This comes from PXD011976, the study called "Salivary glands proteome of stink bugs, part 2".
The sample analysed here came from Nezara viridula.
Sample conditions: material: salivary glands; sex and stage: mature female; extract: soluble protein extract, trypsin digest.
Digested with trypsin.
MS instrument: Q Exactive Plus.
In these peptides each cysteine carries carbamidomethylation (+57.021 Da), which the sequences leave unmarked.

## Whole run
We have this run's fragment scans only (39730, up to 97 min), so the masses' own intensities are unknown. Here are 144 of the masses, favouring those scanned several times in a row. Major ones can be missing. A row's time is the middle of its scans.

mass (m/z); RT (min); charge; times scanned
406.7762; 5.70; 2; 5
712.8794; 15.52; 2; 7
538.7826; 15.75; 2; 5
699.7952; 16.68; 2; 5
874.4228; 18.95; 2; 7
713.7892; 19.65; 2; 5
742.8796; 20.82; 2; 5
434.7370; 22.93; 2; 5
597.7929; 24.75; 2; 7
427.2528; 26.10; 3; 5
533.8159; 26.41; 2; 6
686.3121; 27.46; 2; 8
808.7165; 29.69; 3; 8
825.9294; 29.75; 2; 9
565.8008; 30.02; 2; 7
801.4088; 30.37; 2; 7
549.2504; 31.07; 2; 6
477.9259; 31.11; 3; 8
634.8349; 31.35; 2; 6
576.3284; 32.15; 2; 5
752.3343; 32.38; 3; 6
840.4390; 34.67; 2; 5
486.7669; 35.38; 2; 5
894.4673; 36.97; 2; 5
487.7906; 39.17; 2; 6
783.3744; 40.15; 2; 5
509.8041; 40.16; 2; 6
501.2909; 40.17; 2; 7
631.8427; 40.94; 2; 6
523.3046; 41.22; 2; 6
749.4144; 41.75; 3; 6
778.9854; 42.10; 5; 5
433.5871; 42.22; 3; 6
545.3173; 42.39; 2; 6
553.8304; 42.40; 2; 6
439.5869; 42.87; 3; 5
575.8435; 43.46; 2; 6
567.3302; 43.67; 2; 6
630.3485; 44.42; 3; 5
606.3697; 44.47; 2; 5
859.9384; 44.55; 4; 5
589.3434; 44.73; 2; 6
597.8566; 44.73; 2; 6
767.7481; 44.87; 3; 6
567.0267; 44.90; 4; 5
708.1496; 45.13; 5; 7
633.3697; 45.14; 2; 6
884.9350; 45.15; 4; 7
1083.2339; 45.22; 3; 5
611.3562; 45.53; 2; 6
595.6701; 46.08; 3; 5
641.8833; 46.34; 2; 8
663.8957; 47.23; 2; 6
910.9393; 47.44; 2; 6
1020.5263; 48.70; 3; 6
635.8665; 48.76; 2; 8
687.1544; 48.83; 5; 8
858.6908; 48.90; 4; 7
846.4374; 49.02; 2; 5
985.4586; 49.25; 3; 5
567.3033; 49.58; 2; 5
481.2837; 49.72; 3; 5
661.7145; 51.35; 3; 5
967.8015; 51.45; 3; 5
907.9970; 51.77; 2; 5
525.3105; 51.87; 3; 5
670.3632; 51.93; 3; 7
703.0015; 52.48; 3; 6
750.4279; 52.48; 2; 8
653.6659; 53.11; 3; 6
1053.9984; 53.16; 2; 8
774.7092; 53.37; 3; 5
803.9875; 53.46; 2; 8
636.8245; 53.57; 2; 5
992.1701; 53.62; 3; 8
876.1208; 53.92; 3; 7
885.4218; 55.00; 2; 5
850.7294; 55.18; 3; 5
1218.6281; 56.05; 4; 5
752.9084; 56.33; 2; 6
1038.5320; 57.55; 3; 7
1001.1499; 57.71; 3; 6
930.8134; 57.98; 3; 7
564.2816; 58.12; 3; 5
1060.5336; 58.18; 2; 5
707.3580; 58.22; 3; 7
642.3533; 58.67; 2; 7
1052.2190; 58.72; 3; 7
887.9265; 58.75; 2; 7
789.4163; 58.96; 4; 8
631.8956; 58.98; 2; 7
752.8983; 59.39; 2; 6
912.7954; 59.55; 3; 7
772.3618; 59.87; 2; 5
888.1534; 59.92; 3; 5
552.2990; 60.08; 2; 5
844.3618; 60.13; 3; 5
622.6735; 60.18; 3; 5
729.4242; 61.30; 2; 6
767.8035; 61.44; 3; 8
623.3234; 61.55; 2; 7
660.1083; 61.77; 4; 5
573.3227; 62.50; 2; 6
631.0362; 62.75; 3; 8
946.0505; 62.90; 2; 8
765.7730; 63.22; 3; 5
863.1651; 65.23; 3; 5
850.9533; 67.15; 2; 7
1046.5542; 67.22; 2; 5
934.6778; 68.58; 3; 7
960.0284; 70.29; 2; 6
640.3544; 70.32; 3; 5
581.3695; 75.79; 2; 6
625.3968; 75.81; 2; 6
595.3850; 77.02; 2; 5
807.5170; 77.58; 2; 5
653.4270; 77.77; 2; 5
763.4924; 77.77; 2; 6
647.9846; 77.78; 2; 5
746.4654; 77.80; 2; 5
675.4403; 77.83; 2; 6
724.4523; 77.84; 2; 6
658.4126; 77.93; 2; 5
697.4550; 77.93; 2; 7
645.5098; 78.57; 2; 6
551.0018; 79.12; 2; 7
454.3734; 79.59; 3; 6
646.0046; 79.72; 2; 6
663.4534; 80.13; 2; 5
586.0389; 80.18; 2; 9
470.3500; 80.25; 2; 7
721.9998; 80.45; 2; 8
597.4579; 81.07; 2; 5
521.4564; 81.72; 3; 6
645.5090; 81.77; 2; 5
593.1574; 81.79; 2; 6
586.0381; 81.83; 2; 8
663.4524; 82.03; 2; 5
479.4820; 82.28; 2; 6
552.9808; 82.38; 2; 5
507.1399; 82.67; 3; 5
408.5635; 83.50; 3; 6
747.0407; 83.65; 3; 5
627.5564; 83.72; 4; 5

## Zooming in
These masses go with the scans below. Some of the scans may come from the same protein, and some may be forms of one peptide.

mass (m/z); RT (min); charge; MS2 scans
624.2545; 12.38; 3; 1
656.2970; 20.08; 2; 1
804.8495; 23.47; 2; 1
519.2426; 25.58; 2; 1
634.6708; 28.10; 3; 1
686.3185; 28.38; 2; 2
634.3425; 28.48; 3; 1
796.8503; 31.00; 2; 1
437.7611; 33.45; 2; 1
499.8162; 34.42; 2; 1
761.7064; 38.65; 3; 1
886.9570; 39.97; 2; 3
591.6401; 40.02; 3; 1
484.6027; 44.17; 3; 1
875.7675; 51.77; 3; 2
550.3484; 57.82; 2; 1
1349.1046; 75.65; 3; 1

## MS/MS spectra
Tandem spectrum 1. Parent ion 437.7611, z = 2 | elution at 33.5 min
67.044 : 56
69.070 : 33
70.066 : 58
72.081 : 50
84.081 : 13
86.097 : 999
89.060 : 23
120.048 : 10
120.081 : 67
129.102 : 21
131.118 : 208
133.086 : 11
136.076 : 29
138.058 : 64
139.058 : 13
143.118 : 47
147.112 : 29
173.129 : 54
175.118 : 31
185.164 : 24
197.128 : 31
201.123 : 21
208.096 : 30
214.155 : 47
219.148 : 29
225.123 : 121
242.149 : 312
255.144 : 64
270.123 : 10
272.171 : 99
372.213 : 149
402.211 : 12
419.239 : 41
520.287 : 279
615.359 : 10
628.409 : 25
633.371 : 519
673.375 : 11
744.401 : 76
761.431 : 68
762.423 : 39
Best candidate: IQITFPR
How sure: very high, 99%
What each peak is:
mz,ion
70.066,Imm-P
86.097,Imm-L/I
120.081,Imm-F
175.118,y1
214.155,a2
225.123,b2-NH3
242.149,b2
255.144,y2-NH3
272.171,y2
372.213,y6-H2O^2
402.211,y3-NH3
419.239,y3
520.287,y4
615.359,y5-H2O
633.371,y5
744.401,y6-NH3
761.431,y6

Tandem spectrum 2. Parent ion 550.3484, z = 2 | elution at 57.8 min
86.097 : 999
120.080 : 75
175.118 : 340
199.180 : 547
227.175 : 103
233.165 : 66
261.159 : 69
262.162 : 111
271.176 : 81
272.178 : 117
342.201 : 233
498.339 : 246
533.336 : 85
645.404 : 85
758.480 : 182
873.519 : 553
Best candidate: IIDLFPILR
How sure: low, 50%
Next best: LLDLFPILR [low, 50%]
Leucine and isoleucine cannot be told apart here.
What each peak is under the best match:
mz,ion
86.097,Imm-L/I
120.080,Imm-F
175.118,y1
199.180,a2
227.175,b2
233.165,internal-LF-CO
261.159,internal-LF
271.176,y2-NH3
342.201,b3
498.339,y4
645.404,y5
758.480,y6
873.519,y7

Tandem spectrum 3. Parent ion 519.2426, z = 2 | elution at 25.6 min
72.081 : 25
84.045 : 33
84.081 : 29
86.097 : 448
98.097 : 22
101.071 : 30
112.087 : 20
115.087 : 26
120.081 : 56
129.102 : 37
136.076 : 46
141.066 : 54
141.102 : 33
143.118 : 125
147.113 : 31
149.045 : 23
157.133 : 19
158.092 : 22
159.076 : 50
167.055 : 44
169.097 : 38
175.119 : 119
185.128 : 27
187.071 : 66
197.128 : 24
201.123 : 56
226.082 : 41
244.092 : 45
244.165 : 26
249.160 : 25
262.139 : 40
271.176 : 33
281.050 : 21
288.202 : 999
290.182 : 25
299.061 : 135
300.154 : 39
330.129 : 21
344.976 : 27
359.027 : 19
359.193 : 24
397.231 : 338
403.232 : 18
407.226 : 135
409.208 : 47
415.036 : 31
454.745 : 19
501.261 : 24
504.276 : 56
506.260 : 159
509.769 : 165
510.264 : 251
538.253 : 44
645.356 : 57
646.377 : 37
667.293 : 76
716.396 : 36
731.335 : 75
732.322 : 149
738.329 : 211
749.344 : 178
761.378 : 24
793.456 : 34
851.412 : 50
Best candidate: ADIAEEFDK
How sure: very high, 99%
What each peak is:
mz,ion
84.045,Imm-E-H2O
84.081,Imm-K-NH3
86.097,Imm-L/I
120.081,Imm-F
129.102,y1-H2O
147.113,y1
159.076,a2
187.071,b2
262.139,y2
300.154,b3
330.129,internal-AEE
409.208,y3
538.253,y4
667.293,y5
738.329,y6
851.412,y7

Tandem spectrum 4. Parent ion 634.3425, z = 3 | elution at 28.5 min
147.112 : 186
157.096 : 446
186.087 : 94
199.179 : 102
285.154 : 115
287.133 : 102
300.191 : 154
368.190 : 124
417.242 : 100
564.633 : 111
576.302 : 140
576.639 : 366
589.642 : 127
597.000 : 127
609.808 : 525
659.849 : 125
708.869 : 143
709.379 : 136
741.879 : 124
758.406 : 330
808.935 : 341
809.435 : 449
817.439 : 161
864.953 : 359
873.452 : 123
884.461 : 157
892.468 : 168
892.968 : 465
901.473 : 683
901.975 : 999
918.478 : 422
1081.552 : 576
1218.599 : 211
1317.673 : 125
Best candidate: VGQTVVVHYTGTLENGVK
How sure: very high, 99%
What each peak is:
mz,ion
147.112,y1
157.096,b2
186.087,internal-GQ
285.154,b3
287.133,internal-GQT
300.191,internal-TVV
368.190,b4-H2O
417.242,y4
609.808,y11^2
708.869,y13^2
758.406,y14^2
808.935,y15^2
809.435,y15^2 iso1
817.439,y8
892.468,y17-H2O^2
892.968,y17-NH3^2
901.473,y17^2
901.975,y17^2 iso1
918.478,y9
1081.552,y10
1218.599,y11
1317.673,y12

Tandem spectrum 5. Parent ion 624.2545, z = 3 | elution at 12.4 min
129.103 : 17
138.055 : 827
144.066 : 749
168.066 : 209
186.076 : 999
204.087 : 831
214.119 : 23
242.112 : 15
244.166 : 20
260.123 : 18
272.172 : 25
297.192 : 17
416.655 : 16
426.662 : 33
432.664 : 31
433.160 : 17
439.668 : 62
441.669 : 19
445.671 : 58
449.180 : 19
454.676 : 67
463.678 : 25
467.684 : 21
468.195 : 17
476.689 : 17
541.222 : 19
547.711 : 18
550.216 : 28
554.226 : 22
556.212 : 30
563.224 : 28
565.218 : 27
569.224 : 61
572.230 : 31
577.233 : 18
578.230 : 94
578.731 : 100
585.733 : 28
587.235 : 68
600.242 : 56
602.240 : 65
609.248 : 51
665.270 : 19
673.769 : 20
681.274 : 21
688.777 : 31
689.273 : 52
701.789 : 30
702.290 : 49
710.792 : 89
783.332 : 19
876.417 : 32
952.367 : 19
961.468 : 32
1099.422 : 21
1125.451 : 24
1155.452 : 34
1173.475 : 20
Best candidate: unidentified

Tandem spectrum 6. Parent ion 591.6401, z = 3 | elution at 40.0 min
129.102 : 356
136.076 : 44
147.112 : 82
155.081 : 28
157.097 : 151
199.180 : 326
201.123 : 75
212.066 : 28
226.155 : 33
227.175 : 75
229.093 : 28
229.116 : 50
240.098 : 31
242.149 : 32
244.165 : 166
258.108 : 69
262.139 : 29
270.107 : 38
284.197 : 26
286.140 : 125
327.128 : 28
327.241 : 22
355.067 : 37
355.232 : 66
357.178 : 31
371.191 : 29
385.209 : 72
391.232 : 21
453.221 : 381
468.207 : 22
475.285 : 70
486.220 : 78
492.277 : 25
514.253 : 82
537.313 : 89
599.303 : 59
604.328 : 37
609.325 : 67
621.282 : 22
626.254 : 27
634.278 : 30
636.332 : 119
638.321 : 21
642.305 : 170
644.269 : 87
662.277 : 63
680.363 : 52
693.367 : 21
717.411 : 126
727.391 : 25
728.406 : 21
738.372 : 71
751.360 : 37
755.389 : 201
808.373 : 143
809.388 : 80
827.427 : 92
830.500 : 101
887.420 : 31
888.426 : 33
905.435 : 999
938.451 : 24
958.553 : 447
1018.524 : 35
Best candidate: GVEVEQIIPGDGSTFPK
How sure: very high, 99%
What each peak is:
mz,ion
129.102,a2
147.112,y1
155.081,internal-PG
157.097,b2
199.180,internal-II-CO
201.123,internal-VE-CO
226.155,y2-H2O
227.175,internal-II
229.116,internal-VE
240.098,internal-EQ-H2O
242.149,internal-QI
244.165,y2
258.108,internal-EQ
270.107,internal-PGD
286.140,b3
327.128,internal-PGDG
355.232,internal-QII
357.178,internal-VEQ
371.191,internal-EQI
385.209,b4
391.232,y3
453.221,y9^2
486.220,internal-EVEQ
492.277,y4
514.253,b5
636.332,y6
642.305,b6
738.372,b7-NH3
751.360,y7
755.389,b7
808.373,y8
887.420,y9-H2O
888.426,y9-H2O iso1
905.435,y9
1018.524,y10

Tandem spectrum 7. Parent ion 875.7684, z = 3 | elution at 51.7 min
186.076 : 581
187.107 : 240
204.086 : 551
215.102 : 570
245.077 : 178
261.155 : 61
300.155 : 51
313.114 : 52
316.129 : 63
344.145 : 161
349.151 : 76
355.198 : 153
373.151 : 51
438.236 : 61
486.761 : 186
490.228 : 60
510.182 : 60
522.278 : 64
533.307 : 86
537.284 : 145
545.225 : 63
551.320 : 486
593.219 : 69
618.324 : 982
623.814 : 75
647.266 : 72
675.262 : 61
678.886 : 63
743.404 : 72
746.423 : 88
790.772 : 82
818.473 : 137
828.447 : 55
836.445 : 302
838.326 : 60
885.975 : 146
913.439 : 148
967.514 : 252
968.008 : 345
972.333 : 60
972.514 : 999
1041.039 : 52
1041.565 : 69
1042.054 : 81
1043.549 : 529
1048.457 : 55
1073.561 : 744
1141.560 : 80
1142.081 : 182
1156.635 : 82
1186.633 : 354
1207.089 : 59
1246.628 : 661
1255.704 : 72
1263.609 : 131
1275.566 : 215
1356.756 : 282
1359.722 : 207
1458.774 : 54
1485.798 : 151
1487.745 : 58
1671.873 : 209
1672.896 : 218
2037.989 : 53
Best candidate: VDESNFYVWEGLITPEKPPYNK
How sure: very high, 99%
What each peak is:
mz,ion
187.107,a2
215.102,b2
245.077,internal-DE
261.155,y2
300.155,internal-EGL
316.129,internal-WE
344.145,b3
349.151,internal-SNF
355.198,internal-PEK
373.151,internal-WEG
438.236,y7^2
486.761,y8^2
537.284,y9^2
545.225,b5
618.324,y5
675.262,b6-NH3
678.886,y12^2
743.404,y13^2
746.423,y6
836.445,y14^2
838.326,b7-NH3
885.975,y15^2
967.514,y16^2
968.008,y16^2 iso1
972.514,y8
1041.039,y17^2
1073.561,y9
1186.633,y10
1263.609,y21^2
1356.756,y12
1485.798,y13
1671.873,y14

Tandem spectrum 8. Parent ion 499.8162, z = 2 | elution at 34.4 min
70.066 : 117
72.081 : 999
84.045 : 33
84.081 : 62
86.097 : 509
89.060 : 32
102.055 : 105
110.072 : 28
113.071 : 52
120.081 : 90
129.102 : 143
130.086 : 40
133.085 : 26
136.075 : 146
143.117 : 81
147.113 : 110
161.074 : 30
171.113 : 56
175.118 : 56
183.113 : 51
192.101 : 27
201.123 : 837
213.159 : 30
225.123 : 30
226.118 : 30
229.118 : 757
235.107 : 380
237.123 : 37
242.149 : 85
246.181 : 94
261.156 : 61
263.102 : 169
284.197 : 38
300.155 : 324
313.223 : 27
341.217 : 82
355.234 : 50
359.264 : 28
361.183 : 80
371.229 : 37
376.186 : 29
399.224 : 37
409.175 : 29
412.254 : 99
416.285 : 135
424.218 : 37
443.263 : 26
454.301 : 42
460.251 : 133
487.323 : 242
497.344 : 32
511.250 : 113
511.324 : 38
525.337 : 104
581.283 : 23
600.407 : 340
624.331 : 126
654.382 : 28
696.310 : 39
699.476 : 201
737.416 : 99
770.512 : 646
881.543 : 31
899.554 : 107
Best candidate: VEAVIAGLVK
How sure: very high, 99%
What each peak is:
mz,ion
72.081,Imm-V
84.045,Imm-E-H2O
84.081,Imm-K-NH3
86.097,Imm-L/I
102.055,Imm-E
129.102,y1-H2O
130.086,y1-NH3
143.117,internal-AV-CO
147.113,y1
171.113,internal-AV
201.123,a2
213.159,internal-VI
229.118,b2
242.149,internal-IAG
246.181,y2
284.197,internal-AVI
300.155,b3
341.217,internal-VIAG
355.234,internal-AVIA
359.264,y3
371.229,a4
399.224,b4
416.285,y4
487.323,y5
600.407,y6
699.476,y7
770.512,y8
881.543,y9-H2O
899.554,y9

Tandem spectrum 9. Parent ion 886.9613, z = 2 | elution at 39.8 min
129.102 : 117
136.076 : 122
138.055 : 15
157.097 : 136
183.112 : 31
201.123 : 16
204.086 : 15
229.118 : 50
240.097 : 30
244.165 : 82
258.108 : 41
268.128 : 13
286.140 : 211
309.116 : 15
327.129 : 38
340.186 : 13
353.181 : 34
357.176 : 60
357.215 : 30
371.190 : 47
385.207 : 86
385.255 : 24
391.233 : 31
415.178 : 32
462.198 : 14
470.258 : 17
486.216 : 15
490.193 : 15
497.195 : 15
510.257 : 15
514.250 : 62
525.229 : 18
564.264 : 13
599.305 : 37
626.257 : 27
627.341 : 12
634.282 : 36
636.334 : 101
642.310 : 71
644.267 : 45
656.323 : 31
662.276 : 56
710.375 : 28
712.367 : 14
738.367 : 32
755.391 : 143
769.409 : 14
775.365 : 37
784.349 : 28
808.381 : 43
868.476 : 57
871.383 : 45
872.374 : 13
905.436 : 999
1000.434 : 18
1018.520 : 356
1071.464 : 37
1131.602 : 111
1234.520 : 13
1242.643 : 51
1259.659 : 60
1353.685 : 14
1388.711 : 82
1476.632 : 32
The same neutral mass as scan 6, in a different charge state and at about the same time. The peaks in common include scan 6's b6, b7, y2, y3, y6, y8, y9 and y10.
Best candidate: GVEVEQIIPGDGSTFPK
How sure: very high, 99%
What each peak is:
mz,ion
129.102,a2
157.097,b2
201.123,internal-VE-CO
229.118,internal-VE
240.097,internal-EQ-H2O
244.165,y2
258.108,internal-EQ
268.128,b3-H2O
286.140,b3
327.129,internal-PGDG
353.181,internal-EQI-H2O
357.176,internal-VEQ
357.215,a4
371.190,internal-EQI
385.207,b4
391.233,y3
470.258,internal-VEQI
486.216,internal-EVEQ
514.250,b5
636.334,y6
642.310,b6
738.367,b7-NH3
755.391,b7
808.381,y8
868.476,b8
905.436,y9
1018.520,y10
1131.602,y11
1242.643,y12-NH3
1259.659,y12
1388.711,y13

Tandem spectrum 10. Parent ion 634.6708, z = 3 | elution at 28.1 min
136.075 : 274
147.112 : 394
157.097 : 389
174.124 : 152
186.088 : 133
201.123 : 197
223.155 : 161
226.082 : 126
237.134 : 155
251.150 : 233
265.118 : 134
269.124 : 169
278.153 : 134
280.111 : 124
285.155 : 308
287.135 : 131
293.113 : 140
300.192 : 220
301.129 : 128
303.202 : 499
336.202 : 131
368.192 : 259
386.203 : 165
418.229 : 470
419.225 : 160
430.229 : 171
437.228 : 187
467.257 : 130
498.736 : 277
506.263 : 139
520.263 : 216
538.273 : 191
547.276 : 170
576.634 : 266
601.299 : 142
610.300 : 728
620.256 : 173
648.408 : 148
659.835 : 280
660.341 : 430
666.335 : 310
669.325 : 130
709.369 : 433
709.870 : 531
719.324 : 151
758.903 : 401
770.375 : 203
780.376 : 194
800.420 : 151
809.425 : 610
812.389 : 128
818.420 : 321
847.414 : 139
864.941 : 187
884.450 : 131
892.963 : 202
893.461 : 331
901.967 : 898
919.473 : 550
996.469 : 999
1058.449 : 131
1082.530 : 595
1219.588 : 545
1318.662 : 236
Compared with scan 4, this peptide measures about 0.98 Da heavier. The peaks in common include scan 4's b2, b3 and y1. Shifted by that mass: scan 4's y4 to 418.229, y8 to 818.420, y9 to 919.473, y10 to 1082.530, y11 to 1219.588.
Best candidate: VGQTVVVHYTGTLEN(deam)GVK
How sure: very high, 99%
What each peak is:
mz,ion
136.075,Imm-Y
147.112,y1
157.097,b2
186.088,internal-GQ
201.123,internal-TV
237.134,internal-VH
265.118,internal-YT
269.124,internal-GQT-H2O
285.155,b3
287.135,internal-GQT
300.192,internal-TVV
301.129,internal-HY
303.202,y3
336.202,internal-VVH
368.192,b4-H2O
386.203,b4
418.229,y4
467.257,b5-H2O
547.276,y5
601.299,y11-H2O^2
610.300,y11^2
659.835,y12^2
660.341,y12^2 iso1
709.369,y13^2
709.870,y13^2 iso1
758.903,y14^2
809.425,y15^2
818.420,y8
864.941,y16-NH3^2
892.963,y17-H2O^2
893.461,y17-NH3^2
901.967,y17^2
919.473,y9
1082.530,y10
1219.588,y11
1318.662,y12

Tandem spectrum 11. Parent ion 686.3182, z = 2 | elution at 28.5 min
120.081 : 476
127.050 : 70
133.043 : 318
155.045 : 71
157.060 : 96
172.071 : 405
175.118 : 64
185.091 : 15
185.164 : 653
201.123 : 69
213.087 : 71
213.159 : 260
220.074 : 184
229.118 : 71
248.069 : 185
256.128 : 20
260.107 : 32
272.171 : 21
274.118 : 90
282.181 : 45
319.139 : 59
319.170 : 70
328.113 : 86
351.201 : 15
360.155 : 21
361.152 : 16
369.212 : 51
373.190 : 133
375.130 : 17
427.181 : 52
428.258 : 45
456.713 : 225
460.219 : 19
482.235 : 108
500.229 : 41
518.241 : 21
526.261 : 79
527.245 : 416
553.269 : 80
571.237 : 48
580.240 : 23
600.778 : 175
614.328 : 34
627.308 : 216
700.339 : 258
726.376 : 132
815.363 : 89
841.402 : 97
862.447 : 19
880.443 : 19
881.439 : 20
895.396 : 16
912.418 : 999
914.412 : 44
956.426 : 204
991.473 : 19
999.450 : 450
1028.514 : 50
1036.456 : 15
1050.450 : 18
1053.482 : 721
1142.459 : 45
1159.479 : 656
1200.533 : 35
Best candidate: LVCSPDFAYGSR
How sure: high, 90%
What each peak is:
mz,ion
120.081,Imm-F
133.043,Imm-C(cam)
175.118,y1
185.091,internal-SP
185.164,a2
213.087,internal-PD
213.159,b2
220.074,internal-CS-CO
248.069,internal-CS
260.107,internal-VC
319.170,y3
360.155,internal-PDF
373.190,b3
456.713,y8^2
460.219,b4
482.235,y4
500.229,y9^2
553.269,y5
571.237,y10-H2O^2
580.240,y10^2
700.339,y6
815.363,y7
895.396,y8-NH3
912.418,y8
999.450,y9
1142.459,y10-NH3
1159.479,y10
Looks chimeric with: GNFPDDVTSTYR (2+, m/z 686.31): b2 172.071, b3 319.139, y4 526.261, y5 627.308, y6 726.376, y7 841.402, y8 956.426, y9 1053.482

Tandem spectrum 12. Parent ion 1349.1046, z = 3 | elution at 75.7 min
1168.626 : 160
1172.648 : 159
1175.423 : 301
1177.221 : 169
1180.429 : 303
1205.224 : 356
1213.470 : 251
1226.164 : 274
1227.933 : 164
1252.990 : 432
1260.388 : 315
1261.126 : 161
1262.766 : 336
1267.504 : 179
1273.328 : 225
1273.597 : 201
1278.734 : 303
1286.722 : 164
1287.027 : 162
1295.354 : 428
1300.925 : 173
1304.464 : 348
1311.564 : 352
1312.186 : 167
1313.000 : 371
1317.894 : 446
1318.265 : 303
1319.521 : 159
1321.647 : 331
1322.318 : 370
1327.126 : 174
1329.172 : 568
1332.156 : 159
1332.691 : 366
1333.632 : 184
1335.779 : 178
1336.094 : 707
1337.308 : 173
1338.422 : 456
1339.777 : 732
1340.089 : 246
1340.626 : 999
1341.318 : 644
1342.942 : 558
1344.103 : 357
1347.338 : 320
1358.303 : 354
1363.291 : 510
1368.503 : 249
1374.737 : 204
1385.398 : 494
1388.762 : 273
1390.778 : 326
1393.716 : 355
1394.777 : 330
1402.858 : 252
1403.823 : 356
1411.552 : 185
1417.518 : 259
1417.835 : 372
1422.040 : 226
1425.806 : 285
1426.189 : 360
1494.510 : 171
Best candidate: no peptide assigned

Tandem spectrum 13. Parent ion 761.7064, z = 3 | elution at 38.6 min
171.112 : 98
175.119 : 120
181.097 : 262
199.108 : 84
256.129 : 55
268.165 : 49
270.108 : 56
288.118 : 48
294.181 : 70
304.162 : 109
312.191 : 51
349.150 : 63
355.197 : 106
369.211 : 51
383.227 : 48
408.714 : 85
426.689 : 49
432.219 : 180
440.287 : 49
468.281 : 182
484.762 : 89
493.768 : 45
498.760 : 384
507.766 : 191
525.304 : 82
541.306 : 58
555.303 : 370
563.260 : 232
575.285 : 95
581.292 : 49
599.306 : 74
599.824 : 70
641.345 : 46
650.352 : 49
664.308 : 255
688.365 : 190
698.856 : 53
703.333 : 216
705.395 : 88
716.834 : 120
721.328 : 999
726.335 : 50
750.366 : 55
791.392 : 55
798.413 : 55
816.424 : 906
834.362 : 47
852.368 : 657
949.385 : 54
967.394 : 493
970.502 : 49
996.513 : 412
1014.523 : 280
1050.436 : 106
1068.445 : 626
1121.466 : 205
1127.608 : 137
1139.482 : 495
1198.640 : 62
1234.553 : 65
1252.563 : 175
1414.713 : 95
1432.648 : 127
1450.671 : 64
Best candidate: not identified

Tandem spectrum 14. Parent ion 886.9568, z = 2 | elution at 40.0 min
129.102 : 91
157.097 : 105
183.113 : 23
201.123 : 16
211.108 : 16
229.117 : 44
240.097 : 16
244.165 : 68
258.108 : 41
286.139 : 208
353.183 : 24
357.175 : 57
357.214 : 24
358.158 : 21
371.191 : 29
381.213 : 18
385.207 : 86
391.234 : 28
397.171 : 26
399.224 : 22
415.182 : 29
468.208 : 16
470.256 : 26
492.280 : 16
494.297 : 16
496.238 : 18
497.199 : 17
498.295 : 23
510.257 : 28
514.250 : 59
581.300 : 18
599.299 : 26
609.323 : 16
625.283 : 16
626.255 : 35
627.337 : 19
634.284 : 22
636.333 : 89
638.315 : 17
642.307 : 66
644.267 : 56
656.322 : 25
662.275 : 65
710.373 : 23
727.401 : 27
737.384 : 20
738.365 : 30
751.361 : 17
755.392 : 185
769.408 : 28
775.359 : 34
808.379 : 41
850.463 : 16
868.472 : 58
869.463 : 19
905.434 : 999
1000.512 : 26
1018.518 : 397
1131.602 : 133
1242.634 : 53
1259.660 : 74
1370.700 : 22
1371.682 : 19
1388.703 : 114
Same neutral mass as scan 6, in a different charge state and at about the same time. The peaks in common include scan 6's y2, y3, y4, y6, y7, y8, y9 and y10.
Best candidate: GVEVEQIIPGDGSTFPK
How sure: very high, 99%
What each peak is:
mz,ion
129.102,a2
157.097,b2
201.123,internal-VE-CO
211.108,internal-VE-H2O
229.117,internal-VE
240.097,internal-EQ-H2O
244.165,y2
258.108,internal-EQ
286.139,b3
353.183,internal-EQI-H2O
357.175,internal-VEQ
357.214,a4
358.158,internal-EVE
371.191,internal-EQI
385.207,b4
391.234,y3
470.256,internal-VEQI
492.280,y4
496.238,b5-H2O
514.250,b5
625.283,b6-NH3
636.333,y6
642.307,b6
727.401,a7
737.384,b7-H2O
738.365,b7-NH3
751.361,y7
755.392,b7
808.379,y8
850.463,b8-H2O
868.472,b8
905.434,y9
1000.512,y10-H2O
1018.518,y10
1131.602,y11
1242.634,y12-NH3
1259.660,y12
1370.700,y13-H2O
1371.682,y13-NH3
1388.703,y13

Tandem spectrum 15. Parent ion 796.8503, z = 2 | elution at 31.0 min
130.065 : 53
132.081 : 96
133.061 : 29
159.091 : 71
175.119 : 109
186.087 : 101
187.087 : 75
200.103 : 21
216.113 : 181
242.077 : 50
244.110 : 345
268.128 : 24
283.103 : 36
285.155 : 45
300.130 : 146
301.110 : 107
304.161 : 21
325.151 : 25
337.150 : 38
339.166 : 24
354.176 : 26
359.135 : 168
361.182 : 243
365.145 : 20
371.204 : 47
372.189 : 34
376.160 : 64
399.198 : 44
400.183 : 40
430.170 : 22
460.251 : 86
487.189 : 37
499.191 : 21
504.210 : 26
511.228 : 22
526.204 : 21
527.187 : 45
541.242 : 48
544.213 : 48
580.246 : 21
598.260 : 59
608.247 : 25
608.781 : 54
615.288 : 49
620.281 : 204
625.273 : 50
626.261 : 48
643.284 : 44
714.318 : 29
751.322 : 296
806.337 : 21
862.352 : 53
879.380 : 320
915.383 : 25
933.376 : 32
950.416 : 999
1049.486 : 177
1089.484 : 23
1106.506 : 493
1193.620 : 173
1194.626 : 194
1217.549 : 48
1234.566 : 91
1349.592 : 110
Best candidate: GWDQGVAQMCVGER
How sure: very high, 99%
What each peak is:
mz,ion
159.091,Imm-W
175.119,y1
186.087,internal-QG
200.103,internal-AQ
216.113,a2
244.110,b2
285.155,internal-QGV
304.161,y2
359.135,b3
361.182,y3
400.183,internal-DQGV
430.170,internal-WDQ
460.251,y4
487.189,b4
526.204,b5-H2O
527.187,b5-NH3
544.213,b5
608.781,y11-H2O^2
615.288,a6
620.281,y5
625.273,b6-H2O
626.261,b6-NH3
643.284,b6
714.318,b7
751.322,y6
862.352,y7-NH3
879.380,y7
950.416,y8
1049.486,y9
1089.484,y10-NH3
1106.506,y10
1217.549,y11-NH3
1234.566,y11
1349.592,y12

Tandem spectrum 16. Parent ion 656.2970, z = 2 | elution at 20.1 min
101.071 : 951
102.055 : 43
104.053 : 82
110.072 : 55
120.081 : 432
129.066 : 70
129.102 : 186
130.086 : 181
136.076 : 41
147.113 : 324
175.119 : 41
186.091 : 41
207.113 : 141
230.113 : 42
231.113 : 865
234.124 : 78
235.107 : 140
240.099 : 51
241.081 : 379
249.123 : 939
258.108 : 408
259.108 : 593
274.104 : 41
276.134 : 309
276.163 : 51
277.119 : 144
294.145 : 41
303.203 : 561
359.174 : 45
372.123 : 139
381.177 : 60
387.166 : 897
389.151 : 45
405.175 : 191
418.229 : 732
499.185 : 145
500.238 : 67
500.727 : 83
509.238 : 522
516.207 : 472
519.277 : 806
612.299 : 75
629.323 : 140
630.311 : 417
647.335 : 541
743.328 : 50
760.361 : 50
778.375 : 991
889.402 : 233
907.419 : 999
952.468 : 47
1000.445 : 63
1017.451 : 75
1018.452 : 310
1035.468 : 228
Best candidate: EFQEMQTN(deam)GVK
How sure: very high, 99%
What each peak is:
mz,ion
101.071,Imm-Q
102.055,a1
104.053,Imm-M
120.081,Imm-F
129.102,y1-H2O
130.086,y1-NH3
147.113,y1
230.113,internal-QT
240.099,internal-QE-H2O
249.123,a2
258.108,internal-QE
259.108,b2-H2O
274.104,internal-TN(deam)G
276.134,internal-FQ
277.119,b2
303.203,y3
381.177,y7-NH3^2
387.166,b3-H2O
389.151,internal-QEM
405.175,b3
418.229,y4
509.238,y9-H2O^2
516.207,b4-H2O
519.277,y5
629.323,y6-H2O
630.311,y6-NH3
647.335,y6
760.361,y7-H2O
778.375,y7
889.402,y8-H2O
907.419,y8
1018.452,y9-NH3
1035.468,y9

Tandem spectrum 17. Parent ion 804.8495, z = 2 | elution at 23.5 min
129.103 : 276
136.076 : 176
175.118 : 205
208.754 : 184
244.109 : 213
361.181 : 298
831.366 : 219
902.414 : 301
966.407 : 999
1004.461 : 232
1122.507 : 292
Against scan 15, the neutral mass is about 16.00 Da heavier. The peaks in common include that scan's b2, y1 and y3. Shifted by that mass: that scan's y8 to 966.407, y10 to 1122.507.
Best candidate: GWDQGVAQM(ox)CVGER
How sure: high, 90%
What each peak is:
mz,ion
175.118,y1
244.109,b2
361.181,y3
902.414,y8-CH4SO
966.407,y8
1122.507,y10

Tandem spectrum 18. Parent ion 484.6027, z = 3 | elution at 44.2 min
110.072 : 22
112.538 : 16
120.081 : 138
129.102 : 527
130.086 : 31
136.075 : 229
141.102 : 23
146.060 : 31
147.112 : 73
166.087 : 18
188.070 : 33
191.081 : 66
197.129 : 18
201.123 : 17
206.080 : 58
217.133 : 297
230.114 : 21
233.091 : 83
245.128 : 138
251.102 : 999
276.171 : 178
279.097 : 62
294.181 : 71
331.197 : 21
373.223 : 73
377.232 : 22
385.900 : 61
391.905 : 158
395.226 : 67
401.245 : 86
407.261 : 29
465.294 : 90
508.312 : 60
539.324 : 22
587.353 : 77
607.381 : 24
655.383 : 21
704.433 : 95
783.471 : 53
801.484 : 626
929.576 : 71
Best candidate: DYPFKPPTVLFK
How sure: very high, 98%
What each peak is:
mz,ion
120.081,Imm-F
129.102,y1-H2O
130.086,y1-NH3
136.075,Imm-Y
147.112,y1
201.123,internal-TV
217.133,internal-PF-CO
245.128,internal-PF
251.102,a2
276.171,y2-H2O
279.097,b2
294.181,y2
373.223,internal-PFK
391.905,y10^3
395.226,internal-PPTV
401.245,y7^2
407.261,y3
465.294,y8^2
508.312,internal-PPTVL
587.353,y10^2
607.381,y5
655.383,internal-PPTVLF
704.433,y6
783.471,y7-H2O
801.484,y7
929.576,y8

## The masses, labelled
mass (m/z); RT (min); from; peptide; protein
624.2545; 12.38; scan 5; unknown; -
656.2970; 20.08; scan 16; EFQEMQTN(deam)GVK; Ubiquitin-conjugating enzyme E2-18 kDa (A0A9P0MPI1)
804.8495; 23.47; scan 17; GWDQGVAQM(ox)CVGER; peptidylprolyl isomerase (A0A9P0E877)
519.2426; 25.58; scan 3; ADIAEEFDK; Ubiquitin-conjugating enzyme E2-18 kDa (A0A9P0MPI1)
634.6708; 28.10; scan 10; VGQTVVVHYTGTLEN(deam)GVK; peptidylprolyl isomerase (A0A9P0E877)
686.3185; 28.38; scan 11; LVCSPDFAYGSR; peptidylprolyl isomerase (A0A9P0E877)
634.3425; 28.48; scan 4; VGQTVVVHYTGTLENGVK; peptidylprolyl isomerase (A0A9P0E877)
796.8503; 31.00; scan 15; GWDQGVAQMCVGER; peptidylprolyl isomerase (A0A9P0E877)
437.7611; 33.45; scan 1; IQITFPR; Ubiquitin-conjugating enzyme E2-18 kDa (A0A9P0MPI1)
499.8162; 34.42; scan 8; VEAVIAGLVK; Ubiquitin-conjugating enzyme E2-18 kDa (A0A9P0MPI1)
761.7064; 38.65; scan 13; unknown; -
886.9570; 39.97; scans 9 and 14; GVEVEQIIPGDGSTFPK; peptidylprolyl isomerase (A0A9P0E877)
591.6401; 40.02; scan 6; GVEVEQIIPGDGSTFPK; peptidylprolyl isomerase (A0A9P0E877)
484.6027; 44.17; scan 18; DYPFKPPTVLFK; Ubiquitin-conjugating enzyme E2-18 kDa (A0A9P0MPI1)
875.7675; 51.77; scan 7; VDESNFYVWEGLITPEKPPYNK; Ubiquitin-conjugating enzyme E2-18 kDa (A0A9P0MPI1)
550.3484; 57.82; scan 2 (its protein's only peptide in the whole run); IIDLFPILR (I or L uncertain); ZZ-type domain-containing protein (A0A9P0EDJ5) (rests on one peptide)
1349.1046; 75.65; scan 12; unknown; -

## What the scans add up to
- Scans 1, 3, 7, 8, 16 and 18: 6 peptides of Ubiquitin-conjugating enzyme E2-18 kDa (NEZAVI_LOCUS9331, A0A9P0MPI1). These scans cover residues 10-20, 27-48, 53-71, 101-110 and 123-131 of its 152 residues.
- Scans 4, 6, 9, 10, 11, 14, 15 and 17: 4 peptides of peptidylprolyl isomerase (NEZAVI_LOCUS4602, A0A9P0E877). These scans cover residues 2-36, 59-72 and 75-86 of its 131 residues.